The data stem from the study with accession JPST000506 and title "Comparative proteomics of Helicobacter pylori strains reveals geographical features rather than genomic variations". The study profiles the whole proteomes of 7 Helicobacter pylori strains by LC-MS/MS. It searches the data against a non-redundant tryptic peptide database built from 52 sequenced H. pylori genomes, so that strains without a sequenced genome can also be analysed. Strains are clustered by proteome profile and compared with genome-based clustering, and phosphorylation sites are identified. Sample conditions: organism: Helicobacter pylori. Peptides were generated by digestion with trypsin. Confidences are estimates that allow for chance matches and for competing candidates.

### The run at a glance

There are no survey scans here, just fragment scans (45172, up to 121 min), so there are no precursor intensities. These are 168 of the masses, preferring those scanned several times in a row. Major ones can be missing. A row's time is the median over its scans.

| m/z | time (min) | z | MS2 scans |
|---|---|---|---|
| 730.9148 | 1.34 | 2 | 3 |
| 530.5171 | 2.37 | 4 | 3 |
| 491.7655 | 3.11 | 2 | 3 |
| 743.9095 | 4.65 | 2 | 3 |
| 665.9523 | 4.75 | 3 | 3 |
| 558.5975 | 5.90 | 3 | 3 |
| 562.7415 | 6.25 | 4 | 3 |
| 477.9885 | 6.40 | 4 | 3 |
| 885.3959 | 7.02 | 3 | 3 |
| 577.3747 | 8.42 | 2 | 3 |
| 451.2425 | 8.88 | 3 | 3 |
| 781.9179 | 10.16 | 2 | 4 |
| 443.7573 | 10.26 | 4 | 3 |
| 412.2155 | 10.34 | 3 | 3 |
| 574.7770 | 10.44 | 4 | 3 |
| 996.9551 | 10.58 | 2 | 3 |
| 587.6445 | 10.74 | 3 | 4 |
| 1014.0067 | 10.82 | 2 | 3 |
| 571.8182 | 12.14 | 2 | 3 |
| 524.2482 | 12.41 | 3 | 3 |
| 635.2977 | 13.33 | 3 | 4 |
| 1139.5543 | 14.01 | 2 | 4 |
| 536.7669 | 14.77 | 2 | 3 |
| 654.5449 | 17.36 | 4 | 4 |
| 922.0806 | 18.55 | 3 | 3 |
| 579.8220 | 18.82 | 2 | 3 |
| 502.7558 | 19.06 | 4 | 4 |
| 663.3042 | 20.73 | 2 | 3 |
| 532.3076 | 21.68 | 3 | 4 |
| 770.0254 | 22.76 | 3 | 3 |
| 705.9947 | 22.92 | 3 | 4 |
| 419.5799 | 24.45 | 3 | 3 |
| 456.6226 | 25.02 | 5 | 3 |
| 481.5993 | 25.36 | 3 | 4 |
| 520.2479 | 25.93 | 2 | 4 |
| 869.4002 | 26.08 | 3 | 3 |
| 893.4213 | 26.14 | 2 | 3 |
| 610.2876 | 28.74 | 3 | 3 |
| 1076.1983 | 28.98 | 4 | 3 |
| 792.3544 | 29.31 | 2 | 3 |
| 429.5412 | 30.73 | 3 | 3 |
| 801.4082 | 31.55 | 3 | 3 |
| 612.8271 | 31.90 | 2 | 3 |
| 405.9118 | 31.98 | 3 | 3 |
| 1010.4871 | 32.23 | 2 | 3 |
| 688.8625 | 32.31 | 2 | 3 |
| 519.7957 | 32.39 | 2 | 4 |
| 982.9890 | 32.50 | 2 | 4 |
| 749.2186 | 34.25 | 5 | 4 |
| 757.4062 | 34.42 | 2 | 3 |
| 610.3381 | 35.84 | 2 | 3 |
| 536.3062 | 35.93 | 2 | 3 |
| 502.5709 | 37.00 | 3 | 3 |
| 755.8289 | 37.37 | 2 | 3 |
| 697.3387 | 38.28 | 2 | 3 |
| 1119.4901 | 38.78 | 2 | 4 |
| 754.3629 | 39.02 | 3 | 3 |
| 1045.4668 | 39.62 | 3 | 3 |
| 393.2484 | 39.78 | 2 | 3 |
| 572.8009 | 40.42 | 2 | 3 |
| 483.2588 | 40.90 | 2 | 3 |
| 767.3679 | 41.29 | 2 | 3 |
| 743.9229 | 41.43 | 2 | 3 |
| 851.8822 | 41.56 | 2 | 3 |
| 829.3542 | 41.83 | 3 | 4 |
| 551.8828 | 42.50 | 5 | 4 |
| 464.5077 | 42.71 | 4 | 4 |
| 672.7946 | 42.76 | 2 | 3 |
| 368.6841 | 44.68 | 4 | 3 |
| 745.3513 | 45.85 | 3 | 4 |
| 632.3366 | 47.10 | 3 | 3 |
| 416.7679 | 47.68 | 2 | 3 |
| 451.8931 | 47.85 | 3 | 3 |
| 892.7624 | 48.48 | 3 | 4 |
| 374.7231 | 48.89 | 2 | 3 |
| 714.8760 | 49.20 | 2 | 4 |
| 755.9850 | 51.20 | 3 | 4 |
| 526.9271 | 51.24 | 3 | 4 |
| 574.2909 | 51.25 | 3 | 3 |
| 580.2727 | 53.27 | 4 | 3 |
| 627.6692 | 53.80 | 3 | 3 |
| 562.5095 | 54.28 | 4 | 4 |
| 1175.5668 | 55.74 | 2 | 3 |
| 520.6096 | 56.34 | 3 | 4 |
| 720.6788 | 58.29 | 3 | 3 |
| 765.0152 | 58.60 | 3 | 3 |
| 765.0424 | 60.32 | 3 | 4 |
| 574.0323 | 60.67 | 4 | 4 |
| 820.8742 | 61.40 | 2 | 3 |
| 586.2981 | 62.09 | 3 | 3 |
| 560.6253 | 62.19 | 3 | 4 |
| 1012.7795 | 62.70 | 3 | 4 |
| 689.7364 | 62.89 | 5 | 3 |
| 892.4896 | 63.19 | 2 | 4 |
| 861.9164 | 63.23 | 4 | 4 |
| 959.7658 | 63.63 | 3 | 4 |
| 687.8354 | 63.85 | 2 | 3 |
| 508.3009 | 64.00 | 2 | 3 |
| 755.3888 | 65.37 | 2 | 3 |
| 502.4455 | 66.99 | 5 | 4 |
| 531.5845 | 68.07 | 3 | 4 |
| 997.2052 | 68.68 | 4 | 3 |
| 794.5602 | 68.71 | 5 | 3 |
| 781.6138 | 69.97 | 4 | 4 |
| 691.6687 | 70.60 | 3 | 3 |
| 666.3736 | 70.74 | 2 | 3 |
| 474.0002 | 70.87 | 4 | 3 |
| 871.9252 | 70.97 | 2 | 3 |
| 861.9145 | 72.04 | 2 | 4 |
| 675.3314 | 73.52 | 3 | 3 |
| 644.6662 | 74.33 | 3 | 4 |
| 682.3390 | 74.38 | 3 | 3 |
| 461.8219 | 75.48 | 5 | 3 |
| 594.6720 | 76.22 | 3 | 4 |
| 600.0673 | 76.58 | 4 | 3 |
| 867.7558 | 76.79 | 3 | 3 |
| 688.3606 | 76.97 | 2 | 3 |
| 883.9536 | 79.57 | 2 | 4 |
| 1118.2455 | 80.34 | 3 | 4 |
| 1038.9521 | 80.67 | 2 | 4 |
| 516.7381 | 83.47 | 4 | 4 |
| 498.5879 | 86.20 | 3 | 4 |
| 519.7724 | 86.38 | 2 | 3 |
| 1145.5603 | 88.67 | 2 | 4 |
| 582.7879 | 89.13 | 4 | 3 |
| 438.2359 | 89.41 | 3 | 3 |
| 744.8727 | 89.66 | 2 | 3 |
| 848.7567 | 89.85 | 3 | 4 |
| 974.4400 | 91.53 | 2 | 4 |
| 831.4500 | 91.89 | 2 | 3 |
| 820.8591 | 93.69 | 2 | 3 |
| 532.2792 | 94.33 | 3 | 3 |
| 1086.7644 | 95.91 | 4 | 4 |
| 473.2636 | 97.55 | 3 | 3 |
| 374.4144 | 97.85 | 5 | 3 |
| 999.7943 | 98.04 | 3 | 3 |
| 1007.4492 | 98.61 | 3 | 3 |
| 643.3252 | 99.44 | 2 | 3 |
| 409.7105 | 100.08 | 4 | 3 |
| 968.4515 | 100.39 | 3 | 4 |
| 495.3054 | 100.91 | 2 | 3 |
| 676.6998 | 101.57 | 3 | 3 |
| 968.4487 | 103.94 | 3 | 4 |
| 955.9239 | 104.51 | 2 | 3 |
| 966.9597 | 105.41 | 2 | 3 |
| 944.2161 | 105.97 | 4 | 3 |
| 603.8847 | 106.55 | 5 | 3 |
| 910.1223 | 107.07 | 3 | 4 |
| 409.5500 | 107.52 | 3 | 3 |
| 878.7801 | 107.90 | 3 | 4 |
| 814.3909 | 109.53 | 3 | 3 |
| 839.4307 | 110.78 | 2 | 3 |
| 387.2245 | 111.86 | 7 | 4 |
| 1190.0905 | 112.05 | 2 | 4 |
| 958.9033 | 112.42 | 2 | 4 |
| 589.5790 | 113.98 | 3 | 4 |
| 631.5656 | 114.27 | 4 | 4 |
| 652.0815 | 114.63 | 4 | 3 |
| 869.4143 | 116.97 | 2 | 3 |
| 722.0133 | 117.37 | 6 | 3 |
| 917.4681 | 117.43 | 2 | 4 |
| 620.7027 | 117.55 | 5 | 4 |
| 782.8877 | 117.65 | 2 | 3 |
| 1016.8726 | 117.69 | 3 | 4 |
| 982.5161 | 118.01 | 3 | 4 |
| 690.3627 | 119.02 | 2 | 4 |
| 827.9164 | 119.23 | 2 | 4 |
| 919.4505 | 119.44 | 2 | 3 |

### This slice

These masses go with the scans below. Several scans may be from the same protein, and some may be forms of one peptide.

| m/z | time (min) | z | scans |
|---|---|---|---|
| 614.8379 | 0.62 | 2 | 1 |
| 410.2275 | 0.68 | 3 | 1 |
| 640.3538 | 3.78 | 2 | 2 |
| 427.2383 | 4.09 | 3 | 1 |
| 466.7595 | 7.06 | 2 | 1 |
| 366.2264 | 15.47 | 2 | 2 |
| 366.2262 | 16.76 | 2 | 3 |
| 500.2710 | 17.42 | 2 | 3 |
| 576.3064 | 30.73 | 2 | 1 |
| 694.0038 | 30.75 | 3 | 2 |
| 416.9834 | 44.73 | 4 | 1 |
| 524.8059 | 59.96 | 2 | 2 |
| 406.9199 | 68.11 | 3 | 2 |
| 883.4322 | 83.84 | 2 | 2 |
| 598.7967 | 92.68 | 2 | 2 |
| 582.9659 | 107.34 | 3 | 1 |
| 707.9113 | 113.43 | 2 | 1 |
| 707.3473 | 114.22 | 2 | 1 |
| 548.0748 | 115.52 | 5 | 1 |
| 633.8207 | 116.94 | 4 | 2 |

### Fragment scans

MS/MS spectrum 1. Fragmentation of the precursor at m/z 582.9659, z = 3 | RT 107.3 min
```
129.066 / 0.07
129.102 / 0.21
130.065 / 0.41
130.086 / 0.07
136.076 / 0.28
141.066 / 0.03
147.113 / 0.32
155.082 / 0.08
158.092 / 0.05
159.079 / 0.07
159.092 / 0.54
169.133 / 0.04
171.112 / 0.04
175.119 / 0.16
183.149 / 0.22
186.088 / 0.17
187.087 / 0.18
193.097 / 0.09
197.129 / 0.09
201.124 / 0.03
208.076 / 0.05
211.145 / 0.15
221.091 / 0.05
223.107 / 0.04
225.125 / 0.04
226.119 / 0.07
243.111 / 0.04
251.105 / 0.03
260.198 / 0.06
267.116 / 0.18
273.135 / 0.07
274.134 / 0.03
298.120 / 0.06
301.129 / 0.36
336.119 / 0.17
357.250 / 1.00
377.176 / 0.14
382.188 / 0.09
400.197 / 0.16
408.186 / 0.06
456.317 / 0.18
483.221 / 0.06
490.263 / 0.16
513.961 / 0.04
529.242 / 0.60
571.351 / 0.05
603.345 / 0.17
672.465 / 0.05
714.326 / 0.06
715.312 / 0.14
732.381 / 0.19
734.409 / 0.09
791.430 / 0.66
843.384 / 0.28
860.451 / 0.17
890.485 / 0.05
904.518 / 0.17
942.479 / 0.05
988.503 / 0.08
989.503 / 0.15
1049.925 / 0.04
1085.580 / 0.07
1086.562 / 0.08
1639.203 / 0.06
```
Top candidate: HYVEWQIGYDVPIK
Probability correct: 0.99
Peak assignments:
129.102  y1-H2O
130.086  y1-NH3
136.076  imm(Y)
147.113  y1
159.092  imm(W)
169.133  int(VP-CO)
171.112  int(IG)
183.149  int(PI-CO)
193.097  int(GY-CO)
197.129  int(VP)
211.145  int(PI)
221.091  int(GY)
260.198  y2
273.135  a2
301.129  b2
336.119  int(GYD)
357.250  y3
382.188  b3-H2O
400.197  b3
456.317  y4
529.242  b4
571.351  y5
715.312  b5
734.409  y6
791.430  y7
843.384  b6
904.518  y8

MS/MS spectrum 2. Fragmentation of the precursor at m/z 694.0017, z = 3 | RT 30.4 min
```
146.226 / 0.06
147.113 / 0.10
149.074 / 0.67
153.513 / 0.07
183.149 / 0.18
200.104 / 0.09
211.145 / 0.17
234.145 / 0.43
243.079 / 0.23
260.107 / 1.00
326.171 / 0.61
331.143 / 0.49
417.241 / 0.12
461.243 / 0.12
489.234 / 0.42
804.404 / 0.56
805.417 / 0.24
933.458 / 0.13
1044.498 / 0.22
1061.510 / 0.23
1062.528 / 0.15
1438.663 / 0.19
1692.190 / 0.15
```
Top candidate: MQATPLDYVQEPSKEESK
Probability correct: 0.90
Peak assignments:
147.113  y1
183.149  int(PL-CO)
200.104  int(QA)
211.145  int(PL)
234.145  y2
243.079  b2-NH3
260.107  b2
326.171  int(PLD)
331.143  b3
489.234  int(PLDY)
804.404  y7
933.458  y8
1061.510  y9
1438.663  y12

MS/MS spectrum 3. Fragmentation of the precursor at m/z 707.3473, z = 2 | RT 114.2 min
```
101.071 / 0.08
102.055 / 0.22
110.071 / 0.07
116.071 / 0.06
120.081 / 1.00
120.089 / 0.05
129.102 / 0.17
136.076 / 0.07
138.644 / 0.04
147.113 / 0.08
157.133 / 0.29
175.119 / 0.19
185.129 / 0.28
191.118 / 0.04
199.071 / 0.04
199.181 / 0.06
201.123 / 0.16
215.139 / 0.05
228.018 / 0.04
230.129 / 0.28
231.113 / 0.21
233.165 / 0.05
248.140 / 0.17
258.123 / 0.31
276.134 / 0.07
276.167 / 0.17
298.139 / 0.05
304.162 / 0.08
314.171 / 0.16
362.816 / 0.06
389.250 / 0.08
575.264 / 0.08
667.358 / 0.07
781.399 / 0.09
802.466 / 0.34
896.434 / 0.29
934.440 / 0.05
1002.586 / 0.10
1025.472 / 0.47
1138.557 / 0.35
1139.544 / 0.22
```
Top candidate: QFIEDNFMITR
Probability correct: 0.85
Other contenders: QFLEDNFMITR (0.15)
I/L variants: identical fragment masses.
Peak assignments, taking the likeliest candidate:
101.071  a1
102.055  imm(E)
120.081  imm(F)
175.119  y1
215.139  int(IT)
248.140  a2
258.123  b2-H2O
276.134  b2
276.167  y2
389.250  y3
667.358  y5
781.399  y6
896.434  y7
1025.472  y8
1138.557  y9

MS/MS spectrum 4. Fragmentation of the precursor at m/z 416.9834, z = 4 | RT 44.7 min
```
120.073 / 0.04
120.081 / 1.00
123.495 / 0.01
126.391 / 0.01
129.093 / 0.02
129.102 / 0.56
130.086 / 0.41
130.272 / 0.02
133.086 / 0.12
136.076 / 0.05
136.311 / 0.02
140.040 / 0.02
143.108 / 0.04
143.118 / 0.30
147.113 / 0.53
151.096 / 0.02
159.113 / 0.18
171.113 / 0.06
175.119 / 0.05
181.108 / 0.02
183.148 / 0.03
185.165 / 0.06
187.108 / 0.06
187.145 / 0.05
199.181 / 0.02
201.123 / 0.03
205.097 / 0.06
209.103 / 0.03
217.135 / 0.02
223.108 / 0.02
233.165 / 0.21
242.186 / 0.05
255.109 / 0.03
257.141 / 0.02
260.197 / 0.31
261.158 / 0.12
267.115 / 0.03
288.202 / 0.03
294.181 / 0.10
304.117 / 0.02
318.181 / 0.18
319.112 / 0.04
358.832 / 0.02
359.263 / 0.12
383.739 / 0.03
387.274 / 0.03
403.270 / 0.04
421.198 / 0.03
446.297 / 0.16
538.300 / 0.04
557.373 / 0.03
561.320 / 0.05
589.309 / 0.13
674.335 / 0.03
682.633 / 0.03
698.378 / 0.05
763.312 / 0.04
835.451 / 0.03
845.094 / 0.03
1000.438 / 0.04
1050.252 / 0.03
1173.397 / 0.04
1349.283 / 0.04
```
Top candidate: IFGLLSQAHHSDVLK
Probability correct: 0.98
Peak assignments:
120.081  imm(F)
129.102  y1-H2O
130.086  y1-NH3
143.118  int(GL-CO)
147.113  y1
171.113  int(GL)
181.108  int(AH-CO)
201.123  int(LS)
205.097  int(FG)
209.103  int(AH)
233.165  a2
242.186  y2-H2O
260.197  y2
261.158  b2
318.181  b3
359.263  y3
561.320  y5
698.378  y6
835.451  y7

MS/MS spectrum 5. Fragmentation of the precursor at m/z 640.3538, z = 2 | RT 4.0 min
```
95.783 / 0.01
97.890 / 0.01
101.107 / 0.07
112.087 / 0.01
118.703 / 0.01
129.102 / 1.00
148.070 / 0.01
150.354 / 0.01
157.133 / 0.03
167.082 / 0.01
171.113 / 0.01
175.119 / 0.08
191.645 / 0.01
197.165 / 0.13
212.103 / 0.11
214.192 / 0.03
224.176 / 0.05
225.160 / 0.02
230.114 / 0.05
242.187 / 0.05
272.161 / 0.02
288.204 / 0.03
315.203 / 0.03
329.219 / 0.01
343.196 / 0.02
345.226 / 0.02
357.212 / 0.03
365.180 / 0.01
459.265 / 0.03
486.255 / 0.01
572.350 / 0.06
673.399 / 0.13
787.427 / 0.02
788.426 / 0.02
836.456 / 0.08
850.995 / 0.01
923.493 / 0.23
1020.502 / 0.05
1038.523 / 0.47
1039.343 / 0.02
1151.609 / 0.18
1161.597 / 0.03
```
Top candidate: KIDSYTINLGR
Probability correct: 0.99
Peak assignments:
101.107  a1
112.087  imm(R-NH3)
171.113  int(LG)
175.119  y1
214.192  a2
224.176  b2-H2O
225.160  b2-NH3
242.187  b2
329.219  a3
345.226  y3
357.212  b3
459.265  y4
572.350  y5
673.399  y6
836.456  y7
923.493  y8
1020.502  y9-H2O
1038.523  y9
1151.609  y10

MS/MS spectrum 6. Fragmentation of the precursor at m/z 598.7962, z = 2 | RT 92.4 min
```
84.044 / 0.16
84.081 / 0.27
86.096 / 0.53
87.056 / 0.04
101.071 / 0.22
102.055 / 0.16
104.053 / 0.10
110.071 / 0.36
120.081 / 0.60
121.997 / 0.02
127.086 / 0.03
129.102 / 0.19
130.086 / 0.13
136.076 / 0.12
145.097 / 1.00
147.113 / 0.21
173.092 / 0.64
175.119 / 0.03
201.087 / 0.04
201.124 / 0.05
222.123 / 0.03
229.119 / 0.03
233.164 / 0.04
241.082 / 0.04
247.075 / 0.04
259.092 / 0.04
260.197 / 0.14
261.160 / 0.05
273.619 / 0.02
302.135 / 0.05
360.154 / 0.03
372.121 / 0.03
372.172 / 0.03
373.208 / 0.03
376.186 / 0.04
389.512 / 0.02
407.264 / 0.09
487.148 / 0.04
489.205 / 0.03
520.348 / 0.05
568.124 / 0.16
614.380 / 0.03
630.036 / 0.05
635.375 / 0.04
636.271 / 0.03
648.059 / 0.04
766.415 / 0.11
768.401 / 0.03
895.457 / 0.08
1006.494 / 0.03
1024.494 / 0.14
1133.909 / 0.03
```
Top candidate: TAEEMDLFIK
Probability correct: 0.99
Peak assignments:
84.044  imm(E-H2O)
84.081  imm(K-NH3)
86.096  imm(L/I)
102.055  imm(E)
104.053  imm(M)
120.081  imm(F)
129.102  y1-H2O
130.086  y1-NH3
145.097  a2
147.113  y1
173.092  b2
201.087  int(AE)
201.124  int(DL-CO)
229.119  int(DL)
233.164  int(LF-CO)
241.082  int(EE-H2O)
247.075  int(MD)
259.092  int(EE)
260.197  y2
261.160  int(LF)
302.135  b3
376.186  int(DLF)
407.264  y3
520.348  y4
635.375  y5
766.415  y6
895.457  y7
1006.494  y8-H2O
1024.494  y8

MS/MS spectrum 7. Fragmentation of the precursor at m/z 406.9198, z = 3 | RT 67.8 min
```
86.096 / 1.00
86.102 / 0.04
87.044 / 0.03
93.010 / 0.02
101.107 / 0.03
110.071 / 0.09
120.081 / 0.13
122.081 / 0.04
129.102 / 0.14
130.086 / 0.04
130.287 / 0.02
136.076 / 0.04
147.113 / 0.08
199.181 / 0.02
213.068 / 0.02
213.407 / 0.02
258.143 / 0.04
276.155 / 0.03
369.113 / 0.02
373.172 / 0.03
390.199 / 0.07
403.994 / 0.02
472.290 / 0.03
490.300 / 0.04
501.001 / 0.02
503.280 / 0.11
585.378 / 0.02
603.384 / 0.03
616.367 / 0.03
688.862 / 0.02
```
Top candidate: KLFTLIINEK
Probability correct: 0.99
Peak assignments:
86.096  imm(L/I)
101.107  a1
120.081  imm(F)
129.102  y1-H2O
130.086  y1-NH3
147.113  y1
258.143  y2-H2O
276.155  y2
373.172  y3-NH3
390.199  y3
472.290  b4-H2O
490.300  b4
503.280  y4
585.378  b5-H2O
603.384  b5
616.367  y5

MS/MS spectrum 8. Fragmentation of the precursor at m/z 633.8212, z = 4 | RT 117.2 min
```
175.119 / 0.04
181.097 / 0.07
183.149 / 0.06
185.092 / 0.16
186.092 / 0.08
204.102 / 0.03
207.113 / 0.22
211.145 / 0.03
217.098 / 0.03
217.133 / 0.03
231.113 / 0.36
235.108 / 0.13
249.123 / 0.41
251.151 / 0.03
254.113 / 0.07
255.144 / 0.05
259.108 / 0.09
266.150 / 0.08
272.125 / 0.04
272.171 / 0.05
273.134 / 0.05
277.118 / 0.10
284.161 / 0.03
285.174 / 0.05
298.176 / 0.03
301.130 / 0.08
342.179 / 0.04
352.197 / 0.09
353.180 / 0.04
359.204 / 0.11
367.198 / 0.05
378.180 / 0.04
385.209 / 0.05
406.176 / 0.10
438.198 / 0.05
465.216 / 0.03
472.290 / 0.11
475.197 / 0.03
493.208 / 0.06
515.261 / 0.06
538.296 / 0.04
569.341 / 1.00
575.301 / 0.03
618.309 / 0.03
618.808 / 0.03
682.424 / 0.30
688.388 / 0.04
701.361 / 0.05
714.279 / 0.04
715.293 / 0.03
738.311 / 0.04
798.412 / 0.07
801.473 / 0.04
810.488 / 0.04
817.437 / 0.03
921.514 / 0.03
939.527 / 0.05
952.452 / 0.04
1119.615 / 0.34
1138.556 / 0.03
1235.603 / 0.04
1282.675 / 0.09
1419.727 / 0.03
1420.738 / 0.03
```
Top candidate: EFFSPSVTIH[Carbamidomethyl]YPMEQLPLSPR
Probability correct: 0.20
Other contenders: EFFSPSVTIHYPM[Carbamidomethyl]EQLPLSPR (0.10)
Too few site-determining ions to place the modification firmly.
Peak assignments, taking the likeliest candidate:
175.119  y1
183.149  int(LP-CO)
185.092  int(SP)
207.113  int(FS-CO)
211.145  int(LP)
217.098  int(FS-H2O)
235.108  int(FS)
249.123  a2
254.113  int(SPS-H2O)
255.144  y2-NH3
259.108  b2-H2O
266.150  int(PSV-H2O)
272.125  int(SPS)
272.171  y2
277.118  b2
284.161  int(PSV)
285.174  y5++
298.176  int(PLS)
342.179  y3-NH3
359.204  y3
385.209  int(PSVT)
406.176  b3-H2O
472.290  y4
493.208  b4-H2O
569.341  y5
682.424  y6
810.488  y7
921.514  y8-H2O
939.527  y8

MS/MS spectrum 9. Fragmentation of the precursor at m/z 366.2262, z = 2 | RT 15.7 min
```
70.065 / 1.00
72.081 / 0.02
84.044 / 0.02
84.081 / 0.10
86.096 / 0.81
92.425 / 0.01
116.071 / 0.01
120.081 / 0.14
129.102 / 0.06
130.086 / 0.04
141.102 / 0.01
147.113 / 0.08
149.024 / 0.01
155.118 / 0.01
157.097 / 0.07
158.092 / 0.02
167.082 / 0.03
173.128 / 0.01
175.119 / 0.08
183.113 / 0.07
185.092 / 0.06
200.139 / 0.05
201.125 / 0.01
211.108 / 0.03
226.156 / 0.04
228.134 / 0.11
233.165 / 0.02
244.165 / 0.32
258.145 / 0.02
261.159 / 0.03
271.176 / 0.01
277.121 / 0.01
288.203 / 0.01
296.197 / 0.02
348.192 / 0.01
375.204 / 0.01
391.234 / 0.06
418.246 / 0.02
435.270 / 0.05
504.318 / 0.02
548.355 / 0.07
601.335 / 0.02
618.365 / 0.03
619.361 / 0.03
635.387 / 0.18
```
Top candidate: unassigned

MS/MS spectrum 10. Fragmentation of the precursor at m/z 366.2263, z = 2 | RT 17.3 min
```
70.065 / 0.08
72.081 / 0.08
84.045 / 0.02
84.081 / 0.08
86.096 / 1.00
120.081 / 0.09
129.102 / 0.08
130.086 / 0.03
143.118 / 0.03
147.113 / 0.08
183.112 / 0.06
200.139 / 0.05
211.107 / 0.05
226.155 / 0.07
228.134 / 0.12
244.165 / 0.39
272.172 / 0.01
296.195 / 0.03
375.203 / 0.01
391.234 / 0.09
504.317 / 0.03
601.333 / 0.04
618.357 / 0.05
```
Top candidate: no peptide assigned

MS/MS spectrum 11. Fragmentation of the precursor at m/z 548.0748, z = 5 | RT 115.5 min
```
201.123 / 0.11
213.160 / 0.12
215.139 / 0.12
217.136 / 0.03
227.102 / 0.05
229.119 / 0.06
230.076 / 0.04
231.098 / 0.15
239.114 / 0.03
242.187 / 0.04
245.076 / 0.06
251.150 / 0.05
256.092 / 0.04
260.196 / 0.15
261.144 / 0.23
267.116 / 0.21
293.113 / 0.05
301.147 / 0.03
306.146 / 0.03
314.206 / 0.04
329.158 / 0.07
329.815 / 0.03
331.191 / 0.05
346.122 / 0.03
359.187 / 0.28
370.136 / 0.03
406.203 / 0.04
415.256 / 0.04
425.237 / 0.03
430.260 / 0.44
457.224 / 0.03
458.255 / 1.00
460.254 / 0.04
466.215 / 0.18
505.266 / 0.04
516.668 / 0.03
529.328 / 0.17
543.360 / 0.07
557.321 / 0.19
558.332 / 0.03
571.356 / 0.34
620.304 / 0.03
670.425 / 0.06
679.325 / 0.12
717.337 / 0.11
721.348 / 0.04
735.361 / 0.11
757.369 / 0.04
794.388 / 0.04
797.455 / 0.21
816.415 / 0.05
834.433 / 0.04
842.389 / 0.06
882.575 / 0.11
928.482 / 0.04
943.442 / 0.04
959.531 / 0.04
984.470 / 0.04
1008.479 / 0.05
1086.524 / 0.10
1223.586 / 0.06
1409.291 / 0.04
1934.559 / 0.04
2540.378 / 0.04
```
Top candidate: RAMVVN[Deamidated]GGGTDEIVLHDITHAC[Carbamidomethyl]ELK
Probability correct: 0.90
Peak assignments:
230.076  int(N[Deamidated]GG)
242.187  y2-H2O
260.196  y2
331.191  a3
346.122  int(TDE)
359.187  b3
430.260  a4
458.255  b4
529.328  a5
557.321  b5
620.304  y5
757.369  y6
1086.524  y9
1223.586  y10

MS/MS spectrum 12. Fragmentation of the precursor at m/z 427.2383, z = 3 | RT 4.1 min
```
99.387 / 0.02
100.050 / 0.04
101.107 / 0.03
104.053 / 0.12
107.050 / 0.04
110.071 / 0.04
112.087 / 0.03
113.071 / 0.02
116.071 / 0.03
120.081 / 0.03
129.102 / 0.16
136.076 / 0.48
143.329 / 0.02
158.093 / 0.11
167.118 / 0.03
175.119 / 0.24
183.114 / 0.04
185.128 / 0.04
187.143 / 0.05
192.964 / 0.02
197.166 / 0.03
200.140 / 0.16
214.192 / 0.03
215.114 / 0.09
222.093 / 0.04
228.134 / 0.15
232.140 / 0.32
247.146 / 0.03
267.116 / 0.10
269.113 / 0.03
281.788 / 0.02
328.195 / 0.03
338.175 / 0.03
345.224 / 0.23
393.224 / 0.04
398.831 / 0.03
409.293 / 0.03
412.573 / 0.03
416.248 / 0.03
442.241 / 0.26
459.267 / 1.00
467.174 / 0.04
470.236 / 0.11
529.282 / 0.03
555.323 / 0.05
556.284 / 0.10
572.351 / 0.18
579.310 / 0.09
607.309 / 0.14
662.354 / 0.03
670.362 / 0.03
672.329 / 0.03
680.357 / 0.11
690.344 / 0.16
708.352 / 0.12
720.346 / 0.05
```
The same neutral mass as scan 5, at another charge and at about the same time. The peaks in common include that scan's y1, y3, y4 and y5.
Top candidate: KIDSYTINLGR
Probability correct: 0.99
Peak assignments:
101.107  a1
112.087  imm(R-NH3)
136.076  imm(Y)
158.093  y1-NH3
175.119  y1
200.140  int(IN-CO)
214.192  a2
215.114  y2-NH3
228.134  int(IN)
232.140  y2
328.195  y3-NH3
345.224  y3
442.241  y4-NH3
459.267  y4
467.174  int(DSYT)
555.323  y5-NH3
572.351  y5
579.310  a5
607.309  b5
680.357  a6
690.344  b6-H2O
708.352  b6

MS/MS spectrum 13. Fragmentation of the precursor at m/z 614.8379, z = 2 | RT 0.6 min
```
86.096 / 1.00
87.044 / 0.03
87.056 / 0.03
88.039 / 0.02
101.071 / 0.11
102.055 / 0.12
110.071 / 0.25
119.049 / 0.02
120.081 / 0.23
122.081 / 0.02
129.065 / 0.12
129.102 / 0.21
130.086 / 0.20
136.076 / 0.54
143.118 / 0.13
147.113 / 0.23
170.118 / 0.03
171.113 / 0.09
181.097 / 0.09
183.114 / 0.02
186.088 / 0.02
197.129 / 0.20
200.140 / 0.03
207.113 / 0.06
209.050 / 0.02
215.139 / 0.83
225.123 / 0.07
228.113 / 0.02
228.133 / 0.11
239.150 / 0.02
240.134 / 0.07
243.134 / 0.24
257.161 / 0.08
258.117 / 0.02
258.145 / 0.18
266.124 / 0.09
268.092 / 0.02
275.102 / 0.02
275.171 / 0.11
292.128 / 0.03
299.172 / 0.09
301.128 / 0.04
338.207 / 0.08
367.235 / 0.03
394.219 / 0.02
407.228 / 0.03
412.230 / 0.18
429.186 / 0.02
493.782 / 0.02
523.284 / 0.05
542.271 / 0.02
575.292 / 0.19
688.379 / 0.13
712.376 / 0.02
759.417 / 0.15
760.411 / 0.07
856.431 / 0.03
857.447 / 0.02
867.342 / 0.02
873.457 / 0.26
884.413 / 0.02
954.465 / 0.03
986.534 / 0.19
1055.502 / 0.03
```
Top candidate: EILNALYHQK
Probability correct: 0.99
Peak assignments:
86.096  imm(L/I)
87.056  imm(N)
101.071  imm(Q)
102.055  a1
110.071  imm(H)
129.102  y1-H2O
130.086  y1-NH3
136.076  imm(Y)
147.113  y1
186.088  int(NA)
200.140  int(LN-CO)
215.139  a2
225.123  b2-H2O
228.133  int(LN)
243.134  b2
257.161  y2-H2O
258.145  y2-NH3
266.124  int(HQ)
275.171  y2
299.172  int(LNA)
301.128  int(YH)
338.207  b3-H2O
394.219  y3-H2O
412.230  y3
429.186  int(YHQ)
523.284  b5-H2O
542.271  int(LYHQ)
575.292  y4
688.379  y5
759.417  y6
856.431  y7-NH3
873.457  y7
986.534  y8

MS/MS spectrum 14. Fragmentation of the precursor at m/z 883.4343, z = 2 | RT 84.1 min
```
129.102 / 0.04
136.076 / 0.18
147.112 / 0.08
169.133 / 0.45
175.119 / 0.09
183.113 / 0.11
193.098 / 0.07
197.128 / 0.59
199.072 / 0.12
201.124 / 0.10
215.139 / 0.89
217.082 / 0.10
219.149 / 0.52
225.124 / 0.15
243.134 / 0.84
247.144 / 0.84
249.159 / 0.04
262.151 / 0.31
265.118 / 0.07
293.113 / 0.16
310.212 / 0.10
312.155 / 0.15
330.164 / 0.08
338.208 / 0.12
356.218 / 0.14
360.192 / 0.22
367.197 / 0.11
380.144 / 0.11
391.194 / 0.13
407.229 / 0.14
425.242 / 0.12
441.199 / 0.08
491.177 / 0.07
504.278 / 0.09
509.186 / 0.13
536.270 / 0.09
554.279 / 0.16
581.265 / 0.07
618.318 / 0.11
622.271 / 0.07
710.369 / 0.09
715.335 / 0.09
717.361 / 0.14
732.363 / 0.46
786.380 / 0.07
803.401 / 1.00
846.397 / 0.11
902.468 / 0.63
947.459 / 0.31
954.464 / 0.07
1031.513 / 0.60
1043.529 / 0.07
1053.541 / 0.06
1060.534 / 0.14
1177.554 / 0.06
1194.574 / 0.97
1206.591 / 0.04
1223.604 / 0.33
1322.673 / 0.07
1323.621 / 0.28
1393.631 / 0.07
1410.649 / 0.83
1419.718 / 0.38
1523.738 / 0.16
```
Top candidate: EIISEYEVANNLESR
Probability correct: 0.99
Peak assignments:
136.076  imm(Y)
175.119  y1
183.113  int(IS-H2O)
199.072  int(SE-H2O)
201.124  int(IS)
215.139  a2
217.082  int(SE)
225.124  b2-H2O
243.134  b2
262.151  y2
265.118  int(EY-CO)
293.113  int(EY)
312.155  int(ISE-H2O)
330.164  int(ISE)
338.208  b3-H2O
356.218  b3
380.144  int(SEY)
391.194  y3
425.242  b4-H2O
504.278  y4
509.186  int(SEYE)
554.279  b5-H2O
618.318  y5
715.335  y6-NH3
732.363  y6
786.380  y7-NH3
803.401  y7
902.468  y8
1031.513  y9
1177.554  y10-NH3
1194.574  y10
1323.621  y11
1393.631  y12-NH3
1410.649  y12
1523.738  y13
Probable second peptide in the scan: VFVPVYITENHVGYK [z=2] - y1 147.112, b2 247.144, y3 367.197, y8 947.459, y10 1223.604, y11 1322.673, y12 1419.718

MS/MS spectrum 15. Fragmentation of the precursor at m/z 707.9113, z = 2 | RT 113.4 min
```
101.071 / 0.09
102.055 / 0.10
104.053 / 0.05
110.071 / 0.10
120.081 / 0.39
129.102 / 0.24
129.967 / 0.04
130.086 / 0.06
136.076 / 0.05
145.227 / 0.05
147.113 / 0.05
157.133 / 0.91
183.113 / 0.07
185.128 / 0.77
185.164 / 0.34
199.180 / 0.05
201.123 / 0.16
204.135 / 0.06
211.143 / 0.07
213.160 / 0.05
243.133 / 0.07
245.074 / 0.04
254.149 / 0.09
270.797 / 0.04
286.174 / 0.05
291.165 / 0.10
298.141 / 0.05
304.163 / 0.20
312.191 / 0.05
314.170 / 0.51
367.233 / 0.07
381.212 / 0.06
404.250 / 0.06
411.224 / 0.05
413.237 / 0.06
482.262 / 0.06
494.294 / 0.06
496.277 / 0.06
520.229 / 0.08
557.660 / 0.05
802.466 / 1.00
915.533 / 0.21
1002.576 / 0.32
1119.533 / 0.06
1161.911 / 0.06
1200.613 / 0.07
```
Top candidate: AIEVSIPLTSISGK
Probability correct: 0.99
Peak assignments:
102.055  imm(E)
129.102  y1-H2O
130.086  y1-NH3
147.113  y1
157.133  a2
183.113  int(SI-H2O)
185.128  b2
201.123  int(SI)
204.135  y2
211.143  int(IP)
243.133  int(IE)
286.174  a3
291.165  y3
312.191  int(PLT)
314.170  b3
404.250  y4
413.237  b4
482.262  b5-H2O
802.466  y8
1002.576  y10

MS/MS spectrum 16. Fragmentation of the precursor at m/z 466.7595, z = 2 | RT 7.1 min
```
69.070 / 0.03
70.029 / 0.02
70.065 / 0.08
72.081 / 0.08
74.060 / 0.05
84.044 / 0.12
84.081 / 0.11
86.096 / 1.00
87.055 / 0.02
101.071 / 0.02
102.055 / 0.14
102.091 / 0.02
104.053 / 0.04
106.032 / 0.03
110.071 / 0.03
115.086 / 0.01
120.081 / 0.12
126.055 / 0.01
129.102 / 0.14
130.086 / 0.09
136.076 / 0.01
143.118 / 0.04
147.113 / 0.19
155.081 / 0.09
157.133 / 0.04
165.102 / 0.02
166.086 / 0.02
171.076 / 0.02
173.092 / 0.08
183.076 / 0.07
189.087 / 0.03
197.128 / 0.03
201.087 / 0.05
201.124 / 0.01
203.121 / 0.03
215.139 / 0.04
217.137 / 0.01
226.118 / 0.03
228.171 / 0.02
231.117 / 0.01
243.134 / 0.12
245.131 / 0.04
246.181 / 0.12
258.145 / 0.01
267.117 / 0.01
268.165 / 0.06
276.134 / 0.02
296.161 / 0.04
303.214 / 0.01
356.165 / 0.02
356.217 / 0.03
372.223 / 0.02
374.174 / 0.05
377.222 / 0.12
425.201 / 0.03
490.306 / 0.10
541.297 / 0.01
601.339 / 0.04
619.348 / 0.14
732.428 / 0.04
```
Top candidate: EAIEIMVK
Probability correct: 0.99
Peak assignments:
72.081  imm(V)
84.044  imm(E-H2O)
84.081  imm(K-NH3)
86.096  imm(L/I)
102.055  a1
104.053  imm(M)
129.102  y1-H2O
130.086  y1-NH3
147.113  y1
173.092  a2
183.076  b2-H2O
201.087  b2
203.121  int(MV-CO)
215.139  int(IE-CO)
217.137  int(IM-CO)
228.171  y2-H2O
231.117  int(MV)
243.134  int(IE)
245.131  int(IM)
246.181  y2
296.161  b3-H2O
356.165  int(EIM-H2O)
356.217  int(IEI)
374.174  int(EIM)
377.222  y3
425.201  b4-H2O
490.306  y4
601.339  y5-H2O
619.348  y5
732.428  y6

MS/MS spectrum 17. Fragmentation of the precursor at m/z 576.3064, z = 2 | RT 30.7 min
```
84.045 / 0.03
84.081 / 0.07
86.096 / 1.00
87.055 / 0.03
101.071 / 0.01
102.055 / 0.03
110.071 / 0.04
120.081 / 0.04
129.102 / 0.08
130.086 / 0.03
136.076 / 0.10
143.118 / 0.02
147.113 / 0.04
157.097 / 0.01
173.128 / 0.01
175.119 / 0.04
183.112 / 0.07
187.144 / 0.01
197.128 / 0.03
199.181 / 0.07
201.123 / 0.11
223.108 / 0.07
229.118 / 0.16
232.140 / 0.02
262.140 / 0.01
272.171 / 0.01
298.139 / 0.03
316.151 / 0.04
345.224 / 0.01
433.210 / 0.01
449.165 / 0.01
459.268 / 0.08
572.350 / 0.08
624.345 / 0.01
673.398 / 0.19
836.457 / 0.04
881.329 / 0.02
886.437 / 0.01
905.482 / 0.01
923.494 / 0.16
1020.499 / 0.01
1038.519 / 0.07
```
Relative to scan 5, this peptide measures about 128.09 Da lighter. Shared peaks include that scan's y1, y3, y4, y5, y6, y7, y8 and y9. Shifted by that mass: scan 5's b3 to 229.118 (b2 here).
Top candidate: IDSYTINLGR
Probability correct: 0.99
Peak assignments:
86.096  imm(L/I)
87.055  imm(N)
136.076  imm(Y)
175.119  y1
201.123  a2
229.118  b2
232.140  y2
298.139  b3-H2O
316.151  b3
345.224  y3
459.268  y4
572.350  y5
673.398  y6
836.457  y7
905.482  y8-H2O
923.494  y8
1038.519  y9

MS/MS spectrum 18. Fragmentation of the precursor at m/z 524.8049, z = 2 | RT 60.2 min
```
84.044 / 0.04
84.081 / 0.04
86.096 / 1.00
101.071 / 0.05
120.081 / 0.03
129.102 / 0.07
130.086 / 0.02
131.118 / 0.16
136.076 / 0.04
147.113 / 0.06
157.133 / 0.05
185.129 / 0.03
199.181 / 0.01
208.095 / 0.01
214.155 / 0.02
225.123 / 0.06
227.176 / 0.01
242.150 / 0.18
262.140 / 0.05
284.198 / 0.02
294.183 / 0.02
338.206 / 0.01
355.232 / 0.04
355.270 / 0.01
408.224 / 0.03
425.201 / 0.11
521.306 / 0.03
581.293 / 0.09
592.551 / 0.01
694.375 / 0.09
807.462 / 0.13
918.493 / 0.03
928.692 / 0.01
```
Top candidate: IQLLGVYDK
Probability correct: 0.99
Peak assignments:
84.044  imm(Q-NH3)
84.081  imm(K-NH3)
86.096  imm(L/I)
101.071  imm(Q)
129.102  y1-H2O
130.086  y1-NH3
136.076  imm(Y)
147.113  y1
199.181  int(LL-CO)
214.155  a2
225.123  b2-NH3
227.176  int(LL)
242.150  b2
262.140  y2
284.198  int(LLG)
338.206  b3-NH3
355.232  b3
425.201  y3
581.293  y5
694.375  y6
807.462  y7
918.493  y8-NH3

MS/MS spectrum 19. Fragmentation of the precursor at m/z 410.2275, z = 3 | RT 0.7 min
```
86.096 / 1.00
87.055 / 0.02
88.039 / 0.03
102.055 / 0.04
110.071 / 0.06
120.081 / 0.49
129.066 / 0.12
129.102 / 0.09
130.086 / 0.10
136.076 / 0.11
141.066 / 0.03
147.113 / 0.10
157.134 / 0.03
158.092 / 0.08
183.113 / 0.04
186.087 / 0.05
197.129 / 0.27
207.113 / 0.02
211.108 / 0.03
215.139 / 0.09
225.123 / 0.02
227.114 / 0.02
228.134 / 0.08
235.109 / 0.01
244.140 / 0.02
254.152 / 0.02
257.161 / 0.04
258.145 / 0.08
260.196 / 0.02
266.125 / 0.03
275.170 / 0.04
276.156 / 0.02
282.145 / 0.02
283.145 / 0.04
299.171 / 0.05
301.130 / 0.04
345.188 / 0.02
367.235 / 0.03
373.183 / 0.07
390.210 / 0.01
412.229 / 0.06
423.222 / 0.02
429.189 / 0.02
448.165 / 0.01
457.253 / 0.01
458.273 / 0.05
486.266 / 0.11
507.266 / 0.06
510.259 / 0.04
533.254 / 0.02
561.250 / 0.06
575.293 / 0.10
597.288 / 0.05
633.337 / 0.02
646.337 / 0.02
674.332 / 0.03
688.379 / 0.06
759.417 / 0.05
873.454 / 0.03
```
Same neutral mass as scan 13, at another charge and at about the same time. Shared peaks include that scan's y1, y2, y3, y4, y5, y6 and y7.
Top candidate: EILNALYHQK
Probability correct: 0.99
Peak assignments:
86.096  imm(L/I)
87.055  imm(N)
102.055  a1
110.071  imm(H)
129.102  y1-H2O
130.086  y1-NH3
136.076  imm(Y)
147.113  y1
158.092  int(NA-CO)
186.087  int(NA)
215.139  a2
225.123  b2-H2O
228.134  int(LN)
257.161  y2-H2O
258.145  y2-NH3
266.125  int(HQ)
275.170  y2
299.171  int(LNA)
301.130  int(YH)
412.229  y3
429.189  int(YHQ)
575.293  y4
688.379  y5
759.417  y6
873.454  y7
Probable second peptide in the scan: SREIFSSFEK [z=3] - b2 244.140, y2 276.156, b3 373.183, y3 423.222, b4 486.266, y4 510.259, y5 597.288, b5 633.337

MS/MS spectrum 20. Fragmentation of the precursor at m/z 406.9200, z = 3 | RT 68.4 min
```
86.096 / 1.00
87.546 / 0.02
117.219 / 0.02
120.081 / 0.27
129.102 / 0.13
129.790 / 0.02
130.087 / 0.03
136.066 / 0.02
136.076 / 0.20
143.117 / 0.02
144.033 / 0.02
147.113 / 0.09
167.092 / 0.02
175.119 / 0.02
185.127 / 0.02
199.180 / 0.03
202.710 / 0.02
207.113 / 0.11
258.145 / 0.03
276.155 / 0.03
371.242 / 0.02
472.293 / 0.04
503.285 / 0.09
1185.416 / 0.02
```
The same precursor as scan 7. Recurring here: scan 7's y1, y2 and y4.
Top candidate: KLFTLIINEK
Probability correct: 0.90
Peak assignments:
86.096  imm(L/I)
120.081  imm(F)
129.102  y1-H2O
130.087  y1-NH3
147.113  y1
258.145  y2-H2O
276.155  y2
371.242  b3-H2O
472.293  b8++
503.285  y4

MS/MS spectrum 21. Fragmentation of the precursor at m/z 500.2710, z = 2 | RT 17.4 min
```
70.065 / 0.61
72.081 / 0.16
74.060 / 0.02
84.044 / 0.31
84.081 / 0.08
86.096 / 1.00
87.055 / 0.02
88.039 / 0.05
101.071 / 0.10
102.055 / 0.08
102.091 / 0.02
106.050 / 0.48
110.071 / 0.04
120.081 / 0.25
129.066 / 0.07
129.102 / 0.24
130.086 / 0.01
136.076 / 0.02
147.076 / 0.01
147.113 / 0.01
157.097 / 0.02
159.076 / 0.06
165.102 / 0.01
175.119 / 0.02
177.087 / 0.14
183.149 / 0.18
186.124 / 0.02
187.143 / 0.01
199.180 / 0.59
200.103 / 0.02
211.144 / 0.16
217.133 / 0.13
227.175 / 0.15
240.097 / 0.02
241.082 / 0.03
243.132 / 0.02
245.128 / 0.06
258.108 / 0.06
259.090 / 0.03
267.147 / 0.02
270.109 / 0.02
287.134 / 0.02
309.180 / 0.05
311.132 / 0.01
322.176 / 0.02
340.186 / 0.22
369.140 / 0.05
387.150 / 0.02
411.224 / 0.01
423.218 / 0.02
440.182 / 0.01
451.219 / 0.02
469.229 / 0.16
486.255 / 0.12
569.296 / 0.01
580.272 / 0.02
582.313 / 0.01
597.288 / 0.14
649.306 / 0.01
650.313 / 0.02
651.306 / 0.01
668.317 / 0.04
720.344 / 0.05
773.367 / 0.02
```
Top candidate: LIPLEEQAS
Probability correct: 0.80
Peak assignments:
70.065  imm(P)
84.044  imm(E-H2O)
86.096  imm(L/I)
88.039  y1-H2O
101.071  imm(Q)
102.055  imm(E)
106.050  y1
159.076  y2-H2O
177.087  y2
183.149  int(IP-CO)
199.180  a2
200.103  int(QA)
211.144  int(IP)
227.175  b2
240.097  int(EQ-H2O)
243.132  int(LE)
258.108  int(EQ)
287.134  y3-H2O
322.176  int(PLE-H2O)
340.186  int(PLE)
369.140  int(EEQ-H2O)
387.150  int(EEQ)
469.229  int(PLEE)
597.288  int(PLEEQ)
773.367  y7

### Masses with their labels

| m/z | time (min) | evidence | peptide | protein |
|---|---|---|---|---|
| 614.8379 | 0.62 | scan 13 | EILNALYHQK | trpD |
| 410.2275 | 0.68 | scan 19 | EILNALYHQK | trpD |
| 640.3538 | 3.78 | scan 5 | KIDSYTINLGR | nuoI |
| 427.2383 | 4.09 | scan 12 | KIDSYTINLGR | nuoI |
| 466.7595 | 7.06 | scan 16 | EAIEIMVK | ftsH |
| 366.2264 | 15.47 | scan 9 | unlabelled | - |
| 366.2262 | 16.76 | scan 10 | unlabelled | - |
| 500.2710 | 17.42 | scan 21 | LIPLEEQAS (uncertain) | ftsH, if the peptide is right |
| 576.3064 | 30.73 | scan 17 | IDSYTINLGR | nuoI |
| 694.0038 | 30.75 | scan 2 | MQATPLDYVQEPSKEESK | nuoI |
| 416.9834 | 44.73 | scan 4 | IFGLLSQAHHSDVLK | a variant or close relative of R.Pab1 family restriction endonuclease (A0AAW8XDS4) |
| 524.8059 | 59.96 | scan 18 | IQLLGVYDK | trpD |
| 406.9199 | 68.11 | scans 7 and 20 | KLFTLIINEK | a variant or close relative of trpD |
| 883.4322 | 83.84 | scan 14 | EIISEYEVANNLESR | ftsH |
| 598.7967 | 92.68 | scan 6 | TAEEMDLFIK | ftsH |
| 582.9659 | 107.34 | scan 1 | HYVEWQIGYDVPIK | R.Pab1 family restriction endonuclease (A0AAW8XDS4) |
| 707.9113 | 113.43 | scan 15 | AIEVSIPLTSISGK | R.Pab1 family restriction endonuclease (A0AAW8XDS4) |
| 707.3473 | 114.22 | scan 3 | QFIEDNFMITR | R.Pab1 family restriction endonuclease (A0AAW8XDS4) |
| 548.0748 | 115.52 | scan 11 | RAMVVN[Deamidated]GGGTDEIVLHDITHAC[Carbamidomethyl]ELK | trpD |
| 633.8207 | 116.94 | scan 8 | EFFSPSVTIH[Carbamidomethyl]YPMEQLPLSPR (only a guess) | nuoI, if the peptide is right |

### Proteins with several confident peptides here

- Scans 1, 3, 4 and 15: 4 peptides of R.Pab1 family restriction endonuclease (RGC53_05515, A0AAW8XDS4) or of its close relatives.
- Scans 2, 5, 12 and 17: 3 peptides of NADH-quinone oxidoreductase subunit I (nuoI, Q9ZJV9). These scans cover residues 110-120 and 187-204 of its 220 residues. Scan 8 may belong here too.
- Scans 6, 14 and 16: 3 peptides of ATP-dependent zinc metalloprotease FtsH (ftsH, P71408). These scans cover residues 559-568, 587-594 and 609-623 of its 632 residues. Scan 21 may belong here too.
- Scans 7, 11, 13, 18, 19 and 20: 4 peptides of Anthranilate phosphoribosyltransferase (trpD, P56737) or of its close relatives.